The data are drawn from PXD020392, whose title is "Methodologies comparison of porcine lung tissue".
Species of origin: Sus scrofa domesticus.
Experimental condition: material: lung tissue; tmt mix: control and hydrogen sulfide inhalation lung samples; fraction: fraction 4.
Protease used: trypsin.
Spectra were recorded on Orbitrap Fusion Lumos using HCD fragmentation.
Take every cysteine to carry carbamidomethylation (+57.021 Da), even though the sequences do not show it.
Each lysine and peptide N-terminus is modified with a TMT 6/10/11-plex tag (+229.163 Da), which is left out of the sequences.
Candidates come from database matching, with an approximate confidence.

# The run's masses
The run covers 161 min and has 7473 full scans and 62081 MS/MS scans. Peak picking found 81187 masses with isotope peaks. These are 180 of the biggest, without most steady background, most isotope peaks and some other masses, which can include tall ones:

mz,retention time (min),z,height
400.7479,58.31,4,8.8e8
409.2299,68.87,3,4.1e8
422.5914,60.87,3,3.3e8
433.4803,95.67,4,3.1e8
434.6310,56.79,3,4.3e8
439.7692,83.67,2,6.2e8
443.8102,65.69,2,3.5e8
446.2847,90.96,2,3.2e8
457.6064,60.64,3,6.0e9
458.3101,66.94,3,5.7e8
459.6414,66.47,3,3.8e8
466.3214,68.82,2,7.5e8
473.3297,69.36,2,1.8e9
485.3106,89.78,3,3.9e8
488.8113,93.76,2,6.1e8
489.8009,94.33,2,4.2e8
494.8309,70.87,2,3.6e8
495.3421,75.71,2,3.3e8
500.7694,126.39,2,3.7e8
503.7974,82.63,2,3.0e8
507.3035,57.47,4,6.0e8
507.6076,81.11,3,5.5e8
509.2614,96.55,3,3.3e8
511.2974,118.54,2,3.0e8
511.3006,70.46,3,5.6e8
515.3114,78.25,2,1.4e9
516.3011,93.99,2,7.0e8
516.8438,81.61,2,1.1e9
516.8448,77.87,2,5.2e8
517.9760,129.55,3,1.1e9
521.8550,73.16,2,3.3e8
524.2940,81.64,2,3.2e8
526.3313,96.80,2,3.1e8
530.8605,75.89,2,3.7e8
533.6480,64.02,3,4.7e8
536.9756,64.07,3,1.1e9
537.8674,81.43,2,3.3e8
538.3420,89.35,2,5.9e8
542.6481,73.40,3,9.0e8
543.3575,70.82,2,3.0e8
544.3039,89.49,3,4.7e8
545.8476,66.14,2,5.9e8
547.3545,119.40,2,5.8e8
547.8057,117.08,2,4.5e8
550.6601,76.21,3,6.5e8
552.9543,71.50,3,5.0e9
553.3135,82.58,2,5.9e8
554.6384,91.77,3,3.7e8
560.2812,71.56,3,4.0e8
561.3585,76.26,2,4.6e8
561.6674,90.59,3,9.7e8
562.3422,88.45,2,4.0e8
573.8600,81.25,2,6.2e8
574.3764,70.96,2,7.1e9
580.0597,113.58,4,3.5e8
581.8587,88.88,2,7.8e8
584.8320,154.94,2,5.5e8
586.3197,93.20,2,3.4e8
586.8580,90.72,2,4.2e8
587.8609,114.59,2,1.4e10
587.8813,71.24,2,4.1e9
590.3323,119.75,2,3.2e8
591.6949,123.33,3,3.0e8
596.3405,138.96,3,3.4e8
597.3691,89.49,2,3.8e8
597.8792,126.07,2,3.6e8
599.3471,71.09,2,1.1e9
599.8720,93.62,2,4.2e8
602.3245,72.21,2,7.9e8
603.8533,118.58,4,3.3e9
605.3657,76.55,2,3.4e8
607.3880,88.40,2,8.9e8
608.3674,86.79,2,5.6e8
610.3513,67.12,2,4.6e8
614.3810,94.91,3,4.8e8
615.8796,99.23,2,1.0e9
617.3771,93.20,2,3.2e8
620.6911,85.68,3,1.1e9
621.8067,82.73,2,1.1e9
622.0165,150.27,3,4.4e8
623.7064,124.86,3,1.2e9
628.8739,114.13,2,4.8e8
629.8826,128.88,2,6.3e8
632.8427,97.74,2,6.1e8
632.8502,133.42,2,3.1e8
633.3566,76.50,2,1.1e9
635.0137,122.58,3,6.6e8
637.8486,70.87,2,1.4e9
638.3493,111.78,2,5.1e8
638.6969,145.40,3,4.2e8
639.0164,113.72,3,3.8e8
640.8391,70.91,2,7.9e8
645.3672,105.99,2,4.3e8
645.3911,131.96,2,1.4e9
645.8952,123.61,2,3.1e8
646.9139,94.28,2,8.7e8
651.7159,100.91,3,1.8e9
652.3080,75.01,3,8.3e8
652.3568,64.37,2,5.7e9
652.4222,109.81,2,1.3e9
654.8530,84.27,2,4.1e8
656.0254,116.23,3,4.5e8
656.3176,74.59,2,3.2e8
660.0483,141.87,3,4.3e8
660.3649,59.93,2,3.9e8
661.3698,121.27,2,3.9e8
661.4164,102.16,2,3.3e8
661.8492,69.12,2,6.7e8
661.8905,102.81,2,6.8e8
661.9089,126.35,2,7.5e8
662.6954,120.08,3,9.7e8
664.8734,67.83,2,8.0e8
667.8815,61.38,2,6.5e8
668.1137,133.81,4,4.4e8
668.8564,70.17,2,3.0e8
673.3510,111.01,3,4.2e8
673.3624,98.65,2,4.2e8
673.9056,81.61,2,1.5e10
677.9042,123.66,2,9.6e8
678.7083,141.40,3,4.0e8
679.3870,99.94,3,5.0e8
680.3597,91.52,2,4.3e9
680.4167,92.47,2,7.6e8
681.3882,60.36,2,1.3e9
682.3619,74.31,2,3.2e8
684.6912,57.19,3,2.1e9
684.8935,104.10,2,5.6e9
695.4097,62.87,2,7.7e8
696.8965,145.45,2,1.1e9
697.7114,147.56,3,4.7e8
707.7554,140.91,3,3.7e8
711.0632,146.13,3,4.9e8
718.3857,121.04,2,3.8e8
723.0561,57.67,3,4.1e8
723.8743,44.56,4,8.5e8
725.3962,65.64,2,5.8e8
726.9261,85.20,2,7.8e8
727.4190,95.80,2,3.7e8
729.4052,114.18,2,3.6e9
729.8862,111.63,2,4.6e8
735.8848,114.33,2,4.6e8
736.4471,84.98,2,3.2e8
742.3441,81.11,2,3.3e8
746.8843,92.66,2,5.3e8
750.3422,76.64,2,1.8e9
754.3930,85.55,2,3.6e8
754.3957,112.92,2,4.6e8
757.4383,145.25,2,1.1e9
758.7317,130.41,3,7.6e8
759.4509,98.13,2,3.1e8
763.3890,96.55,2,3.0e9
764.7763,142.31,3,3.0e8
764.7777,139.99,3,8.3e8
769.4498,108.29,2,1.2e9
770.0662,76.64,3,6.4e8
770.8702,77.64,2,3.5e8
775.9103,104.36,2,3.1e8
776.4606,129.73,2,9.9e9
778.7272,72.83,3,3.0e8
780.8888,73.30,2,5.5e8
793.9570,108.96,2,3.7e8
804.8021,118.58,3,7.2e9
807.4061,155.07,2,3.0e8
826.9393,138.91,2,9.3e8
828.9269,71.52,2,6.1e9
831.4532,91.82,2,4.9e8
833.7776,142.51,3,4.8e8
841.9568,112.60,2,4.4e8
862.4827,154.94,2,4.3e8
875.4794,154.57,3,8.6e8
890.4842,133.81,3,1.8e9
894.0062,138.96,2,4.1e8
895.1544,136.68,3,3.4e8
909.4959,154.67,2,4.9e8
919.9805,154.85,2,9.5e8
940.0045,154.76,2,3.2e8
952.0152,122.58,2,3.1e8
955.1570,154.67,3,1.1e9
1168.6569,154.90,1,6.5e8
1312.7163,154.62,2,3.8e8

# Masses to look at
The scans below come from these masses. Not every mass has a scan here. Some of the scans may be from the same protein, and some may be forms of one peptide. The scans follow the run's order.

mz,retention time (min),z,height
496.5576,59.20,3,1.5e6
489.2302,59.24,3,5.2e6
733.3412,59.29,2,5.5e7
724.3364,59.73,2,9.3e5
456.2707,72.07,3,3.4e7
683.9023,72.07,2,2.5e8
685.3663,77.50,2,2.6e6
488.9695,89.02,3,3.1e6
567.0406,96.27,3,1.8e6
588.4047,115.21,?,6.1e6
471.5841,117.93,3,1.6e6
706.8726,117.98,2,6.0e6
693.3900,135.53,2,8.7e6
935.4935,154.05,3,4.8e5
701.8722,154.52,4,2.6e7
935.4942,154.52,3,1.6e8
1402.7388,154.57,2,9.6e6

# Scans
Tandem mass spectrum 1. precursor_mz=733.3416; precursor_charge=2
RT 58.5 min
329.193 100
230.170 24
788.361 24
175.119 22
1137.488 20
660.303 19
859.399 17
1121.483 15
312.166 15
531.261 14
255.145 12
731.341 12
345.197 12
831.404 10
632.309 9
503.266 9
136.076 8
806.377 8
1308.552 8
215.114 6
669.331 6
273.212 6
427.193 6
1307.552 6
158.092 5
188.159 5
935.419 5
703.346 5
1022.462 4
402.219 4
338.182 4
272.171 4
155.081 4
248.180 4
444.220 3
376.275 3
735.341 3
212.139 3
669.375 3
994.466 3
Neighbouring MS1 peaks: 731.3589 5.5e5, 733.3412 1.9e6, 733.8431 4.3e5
Explained peaks:
| m/z | ion |
|---|---|
| 175.12 | y1+ +R |
| 272.17 | y2+ +P |
| 329.19 | y3+ +G |
| 444.22 | y4+ +D |
| 735.34 | y7+ +GAY |
| 806.38 | y8+ +A |
| 935.42 | y9+ +E |
| 1121.48 | y11+ +GE |
| 345.20 | b1+ +D |
| 402.22 | b2+ +G |
| 531.26 | b3+ +E |
| 660.30 | b4+ +E |
| 731.34 | b5+ +A |
| 788.36 | b6+ +G |
| 859.40 | b7+ +A |
| 1022.46 | b8+ +Y |
| 1137.49 | b9+ +D |
| 158.09 | y1-NH3+ |
| 255.15 | y2-NH3+ |
| 312.17 | y3-NH3+ |
| 427.19 | y4-NH3+ |
| 503.27 | a3+ |
| 632.31 | a4+ |
| 703.35 | a5+ |
| 831.40 | a7+ |
| 994.47 | a8+ |
| 155.08 | GP internal |
| 136.08 | imm Y |
| 230.17 | whole tag |
Proposed peptide: DGEEAGAYDGPR - near certain

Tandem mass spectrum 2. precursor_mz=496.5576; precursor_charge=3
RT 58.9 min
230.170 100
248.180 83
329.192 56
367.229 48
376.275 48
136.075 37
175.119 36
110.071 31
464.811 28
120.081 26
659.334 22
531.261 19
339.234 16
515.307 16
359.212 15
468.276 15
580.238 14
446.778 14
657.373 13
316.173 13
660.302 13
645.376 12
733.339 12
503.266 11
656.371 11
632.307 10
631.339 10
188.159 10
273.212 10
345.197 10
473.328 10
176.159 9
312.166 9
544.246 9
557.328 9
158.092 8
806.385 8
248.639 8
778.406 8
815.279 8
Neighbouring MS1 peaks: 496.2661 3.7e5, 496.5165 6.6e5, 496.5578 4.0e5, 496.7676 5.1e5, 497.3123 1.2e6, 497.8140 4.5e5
Explained peaks:
| m/z | ion |
|---|---|
| 175.12 | y1+ +R |
| 329.19 | y3+ +GP |
| 345.20 | b1+ +D |
| 531.26 | b3+ +GE |
| 660.30 | b4+ +E |
| 158.09 | y1-NH3+ |
| 312.17 | y3-NH3+ |
| 503.27 | a3+ |
| 632.31 | a4+ |
| 136.08 | imm Y |
| 230.17 | whole tag |
Proposed peptide: DGEEAGAYDGPR with a sodium ion in place of a proton (+21.982 Da) (unlocalised) - toss-up

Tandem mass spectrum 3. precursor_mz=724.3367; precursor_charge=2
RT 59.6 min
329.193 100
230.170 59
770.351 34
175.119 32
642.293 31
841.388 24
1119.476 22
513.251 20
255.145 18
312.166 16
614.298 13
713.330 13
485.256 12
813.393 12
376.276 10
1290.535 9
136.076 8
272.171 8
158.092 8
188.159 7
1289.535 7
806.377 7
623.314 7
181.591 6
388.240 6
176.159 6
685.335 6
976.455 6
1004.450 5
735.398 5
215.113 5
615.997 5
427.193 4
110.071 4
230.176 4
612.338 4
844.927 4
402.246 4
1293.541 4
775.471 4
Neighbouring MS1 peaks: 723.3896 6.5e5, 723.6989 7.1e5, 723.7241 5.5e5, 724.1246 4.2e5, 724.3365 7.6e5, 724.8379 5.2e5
Compared with scan 1, the neutral mass is about 18.01 Da lighter. Recurring here: that scan's y1+, y2+, y3+ and y8+. Shifted by that mass: scan 1's b3+ to 513.25, b4+ to 642.29, b5+ to 713.33, b6+ to 770.35, b7+ to 841.39.
Explained peaks:
| m/z | ion |
|---|---|
| 175.12 | y1+ +R |
| 272.17 | y2+ +P |
| 329.19 | y3+ +G |
| 806.38 | y8+ |
| 513.25 | b3+ +D(-18.01)GE |
| 642.29 | b4+ +E |
| 713.33 | b5+ +A |
| 770.35 | b6+ +G |
| 841.39 | b7+ +A |
| 1004.45 | b8+ +Y |
| 1119.48 | b9+ +D |
| 158.09 | y1-NH3+ |
| 255.15 | y2-NH3+ |
| 312.17 | y3-NH3+ |
| 427.19 | y4-NH3+ |
| 485.26 | a3+ |
| 614.30 | a4+ |
| 685.34 | a5+ |
| 813.39 | a7+ |
| 976.46 | a8+ |
| 136.08 | imm Y |
| 230.17 | whole tag |
Proposed peptide: D(-18.01)GEEAGAYDGPR - likely / DGE(-18.01)EAGAYDGPR - long shot
The doubt is over which residue is modified.

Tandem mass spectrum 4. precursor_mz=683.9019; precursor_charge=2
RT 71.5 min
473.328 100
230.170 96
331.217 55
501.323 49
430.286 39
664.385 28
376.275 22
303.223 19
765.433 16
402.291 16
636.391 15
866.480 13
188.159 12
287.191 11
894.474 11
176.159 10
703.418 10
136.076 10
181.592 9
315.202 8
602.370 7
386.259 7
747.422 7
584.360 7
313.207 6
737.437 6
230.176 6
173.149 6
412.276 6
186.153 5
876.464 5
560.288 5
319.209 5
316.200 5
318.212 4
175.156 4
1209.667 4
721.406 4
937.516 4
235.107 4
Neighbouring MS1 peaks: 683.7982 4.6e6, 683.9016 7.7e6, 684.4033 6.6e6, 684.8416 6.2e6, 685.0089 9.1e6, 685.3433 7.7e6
Explained peaks:
| m/z | ion |
|---|---|
| 376.28 | y1+ +K |
| 473.33 | y2+ +P |
| 602.37 | y3+ +E |
| 703.42 | y4+ +T |
| 866.48 | y5+ +Y |
| 937.52 | y6+ +A |
| 331.22 | b1+ +T |
| 430.29 | b2+ +V |
| 501.32 | b3+ +A |
| 664.39 | b4+ +Y |
| 765.43 | b5+ +T |
| 894.47 | b6+ +E |
| 584.36 | y3-H2O+ |
| 412.28 | b2-H2O+ |
| 747.42 | b5-H2O+ |
| 876.46 | b6-H2O+ |
| 303.22 | a1+ |
| 402.29 | a2+ |
| 636.39 | a4+ |
| 737.44 | a5+ |
| 235.11 | AY internal |
| 136.08 | imm Y |
| 230.17 | whole tag |
Proposed peptide: TVAYTEPK - near certain

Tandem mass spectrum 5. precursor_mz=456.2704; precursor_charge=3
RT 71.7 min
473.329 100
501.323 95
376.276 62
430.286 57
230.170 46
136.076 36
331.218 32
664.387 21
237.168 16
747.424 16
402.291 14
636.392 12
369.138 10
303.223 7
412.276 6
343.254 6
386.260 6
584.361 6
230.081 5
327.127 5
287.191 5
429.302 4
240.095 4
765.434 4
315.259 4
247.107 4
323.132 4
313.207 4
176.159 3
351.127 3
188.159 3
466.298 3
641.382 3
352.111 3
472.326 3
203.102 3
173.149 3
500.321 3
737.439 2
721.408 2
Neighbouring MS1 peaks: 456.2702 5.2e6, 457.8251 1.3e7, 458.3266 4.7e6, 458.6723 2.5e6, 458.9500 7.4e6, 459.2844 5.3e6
Same neutral mass as scan 4, in a different charge state and at about the same time. Recurring here: that scan's b1+, b2+, b3+, b4+, b5+, y1+ and y2+.
Explained peaks:
| m/z | ion |
|---|---|
| 376.28 | y1+ +K |
| 473.33 | y2+ +P |
| 237.17 | y2++ |
| 331.22 | b1+ +T |
| 430.29 | b2+ +V |
| 501.32 | b3+ +A |
| 664.39 | b4+ +Y |
| 765.43 | b5+ +T |
| 584.36 | y3-H2O+ |
| 412.28 | b2-H2O+ |
| 747.42 | b5-H2O+ |
| 303.22 | a1+ |
| 402.29 | a2+ |
| 636.39 | a4+ |
| 737.44 | a5+ |
| 136.08 | imm Y |
| 230.17 | whole tag |
Proposed peptide: TVAYTEPK - near certain

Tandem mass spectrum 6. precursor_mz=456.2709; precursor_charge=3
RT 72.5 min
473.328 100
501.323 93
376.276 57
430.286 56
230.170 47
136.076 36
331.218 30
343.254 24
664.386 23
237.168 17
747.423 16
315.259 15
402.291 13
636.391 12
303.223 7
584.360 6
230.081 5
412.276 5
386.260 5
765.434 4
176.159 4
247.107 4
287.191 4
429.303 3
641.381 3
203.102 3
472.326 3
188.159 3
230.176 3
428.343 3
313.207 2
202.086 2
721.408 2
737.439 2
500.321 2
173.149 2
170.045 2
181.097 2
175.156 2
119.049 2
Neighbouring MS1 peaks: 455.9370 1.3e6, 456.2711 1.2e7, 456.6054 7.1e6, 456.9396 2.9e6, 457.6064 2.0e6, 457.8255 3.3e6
Same precursor as scan 5. Shared peaks include scan 5's b1+, b2+, b3+, b4+, b5+, y1+, y2+ and y2++.
Explained peaks:
| m/z | ion |
|---|---|
| 376.28 | y1+ +K |
| 473.33 | y2+ +P |
| 237.17 | y2++ |
| 331.22 | b1+ +T |
| 430.29 | b2+ +V |
| 501.32 | b3+ +A |
| 664.39 | b4+ +Y |
| 765.43 | b5+ +T |
| 584.36 | y3-H2O+ |
| 412.28 | b2-H2O+ |
| 747.42 | b5-H2O+ |
| 303.22 | a1+ |
| 402.29 | a2+ |
| 636.39 | a4+ |
| 737.44 | a5+ |
| 136.08 | imm Y |
| 230.17 | whole tag |
Proposed peptide: TVAYTEPK - near certain

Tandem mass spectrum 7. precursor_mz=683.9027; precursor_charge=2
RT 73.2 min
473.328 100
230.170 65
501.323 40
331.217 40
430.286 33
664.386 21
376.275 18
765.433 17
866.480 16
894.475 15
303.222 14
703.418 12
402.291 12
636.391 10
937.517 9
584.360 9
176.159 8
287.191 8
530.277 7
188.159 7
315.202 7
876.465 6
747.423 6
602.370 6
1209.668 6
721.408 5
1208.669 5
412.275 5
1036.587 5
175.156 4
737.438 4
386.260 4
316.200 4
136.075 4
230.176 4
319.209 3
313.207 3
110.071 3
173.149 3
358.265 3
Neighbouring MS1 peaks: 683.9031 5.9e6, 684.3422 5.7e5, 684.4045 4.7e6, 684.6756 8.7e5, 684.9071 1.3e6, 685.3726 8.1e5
The same neutral mass as scan 6, in a different charge state. Recurring here: that scan's b1+, b2+, b3+, b4+, b5+, y1+ and y2+.
Explained peaks:
| m/z | ion |
|---|---|
| 376.28 | y1+ +K |
| 473.33 | y2+ +P |
| 602.37 | y3+ +E |
| 703.42 | y4+ +T |
| 866.48 | y5+ +Y |
| 937.52 | y6+ +A |
| 1036.59 | y7+ +V |
| 331.22 | b1+ +T |
| 430.29 | b2+ +V |
| 501.32 | b3+ +A |
| 664.39 | b4+ +Y |
| 765.43 | b5+ +T |
| 894.48 | b6+ +E |
| 358.27 | y1-H2O+ |
| 584.36 | y3-H2O+ |
| 412.28 | b2-H2O+ |
| 747.42 | b5-H2O+ |
| 876.47 | b6-H2O+ |
| 303.22 | a1+ |
| 402.29 | a2+ |
| 636.39 | a4+ |
| 737.44 | a5+ |
| 136.08 | imm Y |
| 230.17 | whole tag |
Proposed peptide: TVAYTEPK - near certain

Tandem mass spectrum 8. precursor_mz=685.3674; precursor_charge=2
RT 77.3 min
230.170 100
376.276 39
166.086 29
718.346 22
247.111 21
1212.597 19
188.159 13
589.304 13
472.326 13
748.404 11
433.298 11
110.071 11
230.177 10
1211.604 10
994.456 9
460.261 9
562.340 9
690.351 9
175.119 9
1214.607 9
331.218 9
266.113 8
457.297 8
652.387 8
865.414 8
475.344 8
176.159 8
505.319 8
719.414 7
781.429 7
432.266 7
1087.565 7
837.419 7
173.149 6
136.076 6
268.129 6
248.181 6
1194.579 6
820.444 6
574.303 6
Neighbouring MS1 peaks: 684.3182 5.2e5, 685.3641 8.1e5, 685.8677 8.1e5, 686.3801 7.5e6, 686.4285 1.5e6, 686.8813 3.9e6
Explained peaks:
| m/z | ion |
|---|---|
| 376.28 | y1+ +K |
| 505.32 | y2+ +E |
| 652.39 | y3+ +F |
| 781.43 | y4+ +E |
| 331.22 | b1+ +T |
| 460.26 | b2+ +E |
| 589.30 | b3+ +E |
| 718.35 | b4+ +E |
| 865.41 | b5+ +F |
| 994.46 | b6+ +E |
| 432.27 | a2+ |
| 690.35 | a4+ |
| 837.42 | a5+ |
| 230.17 | whole tag |
Proposed peptide: TEEEFEK - near certain

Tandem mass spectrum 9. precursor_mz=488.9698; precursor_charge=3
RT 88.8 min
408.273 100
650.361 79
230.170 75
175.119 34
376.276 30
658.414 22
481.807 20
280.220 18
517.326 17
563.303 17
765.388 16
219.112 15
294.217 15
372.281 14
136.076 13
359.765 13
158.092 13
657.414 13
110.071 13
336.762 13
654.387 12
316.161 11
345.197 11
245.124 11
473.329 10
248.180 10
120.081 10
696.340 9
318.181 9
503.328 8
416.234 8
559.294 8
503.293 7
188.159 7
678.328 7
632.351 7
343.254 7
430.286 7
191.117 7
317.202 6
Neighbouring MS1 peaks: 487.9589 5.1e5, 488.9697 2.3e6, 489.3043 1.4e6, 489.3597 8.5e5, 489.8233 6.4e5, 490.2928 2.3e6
Explained peaks:
| m/z | ion |
|---|---|
| 175.12 | y1+ +R |
| 503.29 | y5+ |
| 650.36 | y6+ +F |
| 765.39 | y7+ +N(+0.98) |
| 294.22 | b1++ +K |
| 408.27 | b3++ +LN(+0.98) |
| 481.81 | b4++ +F |
| 517.33 | b5++ +A |
| 158.09 | y1-NH3+ |
| 245.12 | y2-NH3+ |
| 316.16 | y3-NH3+ |
| 632.35 | y6-H2O+ |
| 191.12 | FA-CO internal |
| 219.11 | FA internal |
| 318.18 | FAV internal |
| 120.08 | imm F |
| 230.17 | whole tag |
Proposed peptide: KLN(+0.98)FAVASR - near certain

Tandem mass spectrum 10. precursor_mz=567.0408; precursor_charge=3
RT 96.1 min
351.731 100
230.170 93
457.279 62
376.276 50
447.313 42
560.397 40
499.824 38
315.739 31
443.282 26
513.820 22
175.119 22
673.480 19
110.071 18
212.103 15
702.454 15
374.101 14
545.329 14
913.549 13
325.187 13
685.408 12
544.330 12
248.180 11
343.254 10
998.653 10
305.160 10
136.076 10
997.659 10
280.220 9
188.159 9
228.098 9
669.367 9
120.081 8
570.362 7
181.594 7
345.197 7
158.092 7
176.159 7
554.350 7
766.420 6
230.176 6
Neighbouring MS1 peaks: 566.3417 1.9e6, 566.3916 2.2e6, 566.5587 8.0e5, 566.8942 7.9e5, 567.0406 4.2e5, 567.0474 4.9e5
Explained peaks:
| m/z | ion |
|---|---|
| 376.28 | y1+ +K |
| 447.31 | y2+ +A |
| 560.40 | y3+ +I |
| 673.48 | y4+ +I |
| 997.66 | y7+ +PNI |
| 702.45 | b2+ +KD |
| 351.73 | b2++ |
| 913.55 | b4+ +PN |
| 457.28 | b4++ |
| 513.82 | b5++ +I |
| 570.36 | b6++ +I |
| 212.10 | PN internal |
| 325.19 | PNI internal |
| 230.17 | whole tag |
| 998.65 | y7+ isotope |
Proposed peptide: KDPNIIIAK - near certain

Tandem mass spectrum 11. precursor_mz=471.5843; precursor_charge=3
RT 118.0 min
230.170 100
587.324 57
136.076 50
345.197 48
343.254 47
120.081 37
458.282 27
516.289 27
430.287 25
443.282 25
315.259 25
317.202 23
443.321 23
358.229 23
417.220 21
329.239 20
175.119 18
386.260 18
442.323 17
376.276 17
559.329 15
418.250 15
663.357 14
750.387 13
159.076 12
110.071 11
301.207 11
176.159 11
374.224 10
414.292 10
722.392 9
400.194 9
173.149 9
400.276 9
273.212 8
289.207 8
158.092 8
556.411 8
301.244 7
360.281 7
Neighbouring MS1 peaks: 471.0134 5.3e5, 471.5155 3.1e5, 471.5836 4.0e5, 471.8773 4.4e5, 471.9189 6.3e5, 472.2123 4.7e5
Explained peaks:
| m/z | ion |
|---|---|
| 175.12 | y1+ +R |
| 417.22 | y3+ +NQ |
| 516.29 | y4+ +V |
| 663.36 | y5+ +F |
| 345.20 | b1+ +D |
| 458.28 | b2+ +I |
| 587.32 | b3+ +E |
| 750.39 | b4+ +Y |
| 158.09 | y1-NH3+ |
| 400.19 | y3-NH3+ |
| 317.20 | a1+ |
| 430.29 | a2+ |
| 559.33 | a3+ |
| 722.39 | a4+ |
| 120.08 | imm F |
| 136.08 | imm Y |
| 230.17 | whole tag |
Proposed peptide: DIEYFVNQR - near certain

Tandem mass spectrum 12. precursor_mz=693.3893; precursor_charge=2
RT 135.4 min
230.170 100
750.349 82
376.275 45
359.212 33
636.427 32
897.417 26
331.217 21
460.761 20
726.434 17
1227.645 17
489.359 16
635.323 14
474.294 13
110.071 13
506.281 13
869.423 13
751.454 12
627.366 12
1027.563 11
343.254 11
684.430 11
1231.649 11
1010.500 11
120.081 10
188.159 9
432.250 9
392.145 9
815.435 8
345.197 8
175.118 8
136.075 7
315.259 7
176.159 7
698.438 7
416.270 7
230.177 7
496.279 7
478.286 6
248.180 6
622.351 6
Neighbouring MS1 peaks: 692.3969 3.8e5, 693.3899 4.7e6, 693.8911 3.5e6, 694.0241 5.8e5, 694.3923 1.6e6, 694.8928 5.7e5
Explained peaks:
| m/z | ion |
|---|---|
| 376.28 | y1+ +K |
| 489.36 | y2+ +L |
| 636.43 | y3+ +F |
| 751.45 | y4+ +D |
| 1027.56 | y6+ +FE |
| 359.21 | b1+ +E |
| 506.28 | b2+ +F |
| 635.32 | b3+ +E |
| 750.35 | b4+ +D |
| 897.42 | b5+ +F |
| 1010.50 | b6+ +L |
| 331.22 | a1+ |
| 478.29 | a2+ |
| 869.42 | a5+ |
| 392.15 | FED internal |
| 120.08 | imm F |
| 230.17 | whole tag |
Proposed peptide: EFEDFLK - near certain

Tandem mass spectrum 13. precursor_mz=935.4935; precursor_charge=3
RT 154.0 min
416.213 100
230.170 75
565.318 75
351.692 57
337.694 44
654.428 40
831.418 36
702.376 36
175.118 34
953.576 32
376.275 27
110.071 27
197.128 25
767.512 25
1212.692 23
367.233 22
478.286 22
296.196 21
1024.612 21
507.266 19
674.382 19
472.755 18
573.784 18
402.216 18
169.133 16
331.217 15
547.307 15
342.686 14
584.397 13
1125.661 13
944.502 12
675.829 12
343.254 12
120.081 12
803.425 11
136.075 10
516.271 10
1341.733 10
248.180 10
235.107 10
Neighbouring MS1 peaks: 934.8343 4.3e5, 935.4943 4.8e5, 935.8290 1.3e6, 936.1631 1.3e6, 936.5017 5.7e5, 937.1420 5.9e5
Explained peaks:
| m/z | ion |
|---|---|
| 175.12 | y1+ +R |
| 654.43 | y6+ |
| 767.51 | y7+ +I |
| 953.58 | y9+ +GE |
| 1024.61 | y10+ +A |
| 1125.66 | y11+ +T |
| 1212.69 | y12+ +S |
| 1341.73 | y13+ +E |
| 331.22 | b1+ +T |
| 478.29 | b2+ +F |
| 565.32 | b3+ +S |
| 702.38 | b4+ +H |
| 351.69 | b4++ |
| 831.42 | b5+ +E |
| 416.21 | b5++ |
| 944.50 | b6+ +L |
| 472.76 | b6++ |
| 516.27 | b7++ +S |
| 573.78 | b8++ +D |
| 675.83 | b10++ +FG |
| 547.31 | b3-H2O+ |
| 342.69 | b4-H2O++ |
| 507.27 | b7-H2O++ |
| 674.38 | a4+ |
| 803.43 | a5+ |
| 169.13 | PV-CO internal |
| 197.13 | PV internal |
| 235.11 | FS internal |
| 296.20 | PVV internal |
| 367.23 | PVVA internal |
| 110.07 | imm H |
| 120.08 | imm F |
| 230.17 | whole tag |
Proposed peptide: TFSHELSDFGLESTAGEIPVVAIR - near certain

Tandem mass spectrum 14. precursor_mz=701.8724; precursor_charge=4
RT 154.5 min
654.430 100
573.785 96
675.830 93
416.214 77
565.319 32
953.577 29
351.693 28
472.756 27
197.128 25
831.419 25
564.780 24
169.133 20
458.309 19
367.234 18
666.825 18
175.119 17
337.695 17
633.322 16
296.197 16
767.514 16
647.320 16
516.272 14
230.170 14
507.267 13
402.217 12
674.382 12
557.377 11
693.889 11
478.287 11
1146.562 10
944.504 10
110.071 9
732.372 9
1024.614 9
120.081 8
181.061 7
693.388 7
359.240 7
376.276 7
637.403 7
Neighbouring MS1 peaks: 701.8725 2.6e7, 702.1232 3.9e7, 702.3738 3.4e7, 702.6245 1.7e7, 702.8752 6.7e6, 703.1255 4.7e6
The same neutral mass as scan 13, in a different charge state and at about the same time. The peaks in common include that scan's b7++, b8++, b10++, y1+, y6+, y7+, y9+ and y10+.
Explained peaks:
| m/z | ion |
|---|---|
| 175.12 | y1+ +R |
| 359.24 | y3+ +AI |
| 458.31 | y4+ +V |
| 557.38 | y5+ +V |
| 654.43 | y6+ +P |
| 767.51 | y7+ +I |
| 953.58 | y9+ +GE |
| 1024.61 | y10+ +A |
| 478.29 | b2+ +TF |
| 565.32 | b3+ +S |
| 351.69 | b4++ +H |
| 831.42 | b5+ +E |
| 416.21 | b5++ |
| 944.50 | b6+ +L |
| 472.76 | b6++ |
| 516.27 | b7++ +S |
| 1146.56 | b8+ +D |
| 573.79 | b8++ |
| 647.32 | b9++ +F |
| 675.83 | b10++ +G |
| 732.37 | b11++ +L |
| 637.40 | y6-NH3+ |
| 507.27 | b7-H2O++ |
| 564.78 | b8-H2O++ |
| 666.83 | b10-H2O++ |
| 169.13 | PV-CO internal |
| 197.13 | PV internal |
| 296.20 | PVV internal |
| 367.23 | PVVA internal |
| 110.07 | imm H |
| 120.08 | imm F |
| 230.17 | whole tag |
Proposed peptide: TFSHELSDFGLESTAGEIPVVAIR - near certain

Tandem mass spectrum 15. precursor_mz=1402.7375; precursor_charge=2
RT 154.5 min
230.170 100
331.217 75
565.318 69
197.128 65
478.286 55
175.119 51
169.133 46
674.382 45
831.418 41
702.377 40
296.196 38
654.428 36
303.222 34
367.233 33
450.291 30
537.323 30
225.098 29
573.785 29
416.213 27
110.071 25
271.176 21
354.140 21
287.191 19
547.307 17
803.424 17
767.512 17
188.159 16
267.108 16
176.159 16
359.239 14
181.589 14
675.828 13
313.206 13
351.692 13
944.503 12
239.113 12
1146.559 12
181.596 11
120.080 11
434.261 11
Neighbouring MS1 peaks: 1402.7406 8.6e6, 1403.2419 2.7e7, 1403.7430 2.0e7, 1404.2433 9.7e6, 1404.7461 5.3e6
The same neutral mass as scan 14, in a different charge state and at about the same time. The peaks in common include scan 14's b3+, b5+, b6+, b8+, y1+, y3+, y6+ and y7+.
Explained peaks:
| m/z | ion |
|---|---|
| 175.12 | y1+ +R |
| 359.24 | y3+ +AI |
| 654.43 | y6+ +PVV |
| 767.51 | y7+ +I |
| 331.22 | b1+ +T |
| 478.29 | b2+ +F |
| 565.32 | b3+ +S |
| 702.38 | b4+ +H |
| 831.42 | b5+ +E |
| 944.50 | b6+ +L |
| 1146.56 | b8+ +SD |
| 271.18 | y2-NH3+ |
| 547.31 | b3-H2O+ |
| 303.22 | a1+ |
| 450.29 | a2+ |
| 537.32 | a3+ |
| 674.38 | a4+ |
| 803.42 | a5+ |
| 169.13 | PV-CO internal |
| 197.13 | PV internal |
| 225.10 | SH internal |
| 239.11 | HE-CO internal |
| 267.11 | HE internal |
| 296.20 | PVV internal |
| 354.14 | SHE internal |
| 367.23 | PVVA internal |
| 110.07 | imm H |
| 120.08 | imm F |
| 230.17 | whole tag |
Proposed peptide: TFSHELSDFGLESTAGEIPVVAIR - very likely

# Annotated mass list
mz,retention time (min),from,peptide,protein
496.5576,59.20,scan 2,"DGEEAGAYDGPR, carrying a sodium ion in place of a proton (+21.982 Da) at an undetermined site (only a guess)","PDIA3, if the peptide is right"
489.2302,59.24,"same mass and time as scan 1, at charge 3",DGEEAGAYDGPR,PDIA3
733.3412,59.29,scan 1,DGEEAGAYDGPR,PDIA3
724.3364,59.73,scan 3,D(-18.01)GEEAGAYDGPR (site uncertain),PDIA3
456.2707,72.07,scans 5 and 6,TVAYTEPK,PDIA3
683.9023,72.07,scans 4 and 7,TVAYTEPK,PDIA3
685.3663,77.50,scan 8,TEEEFEK,PDIA3
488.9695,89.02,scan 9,KLN(+0.98)FAVASR,PDIA3
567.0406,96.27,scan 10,KDPNIIIAK,PDIA3
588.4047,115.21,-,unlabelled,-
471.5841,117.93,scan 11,DIEYFVNQR,PSTPIP2
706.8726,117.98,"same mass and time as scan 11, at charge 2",DIEYFVNQR,PSTPIP2
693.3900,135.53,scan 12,EFEDFLK,PSTPIP2
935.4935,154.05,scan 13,TFSHELSDFGLESTAGEIPVVAIR,PDIA3
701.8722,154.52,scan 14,TFSHELSDFGLESTAGEIPVVAIR,PDIA3
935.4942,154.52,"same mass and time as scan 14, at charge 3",TFSHELSDFGLESTAGEIPVVAIR,PDIA3
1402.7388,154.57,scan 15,TFSHELSDFGLESTAGEIPVVAIR,PDIA3

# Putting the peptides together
- Scans 1, 3, 4, 5, 6, 7, 8, 9, 10, 13, 14 and 15: 6 peptides of Protein disulfide-isomerase (PDIA3, A0A8D1LGU7). These scans cover residues 108-119, 141-147, 219-226, 296-304, 306-329 and 425-433 of its 512 residues. Scan 2 may belong here too.
- Scans 11 and 12: 2 peptides of Proline-serine-threonine phosphatase interacting protein 2 (PSTPIP2, A0A8D0ZQL8). These scans cover residues 37-43 and 286-294 of its 356 residues.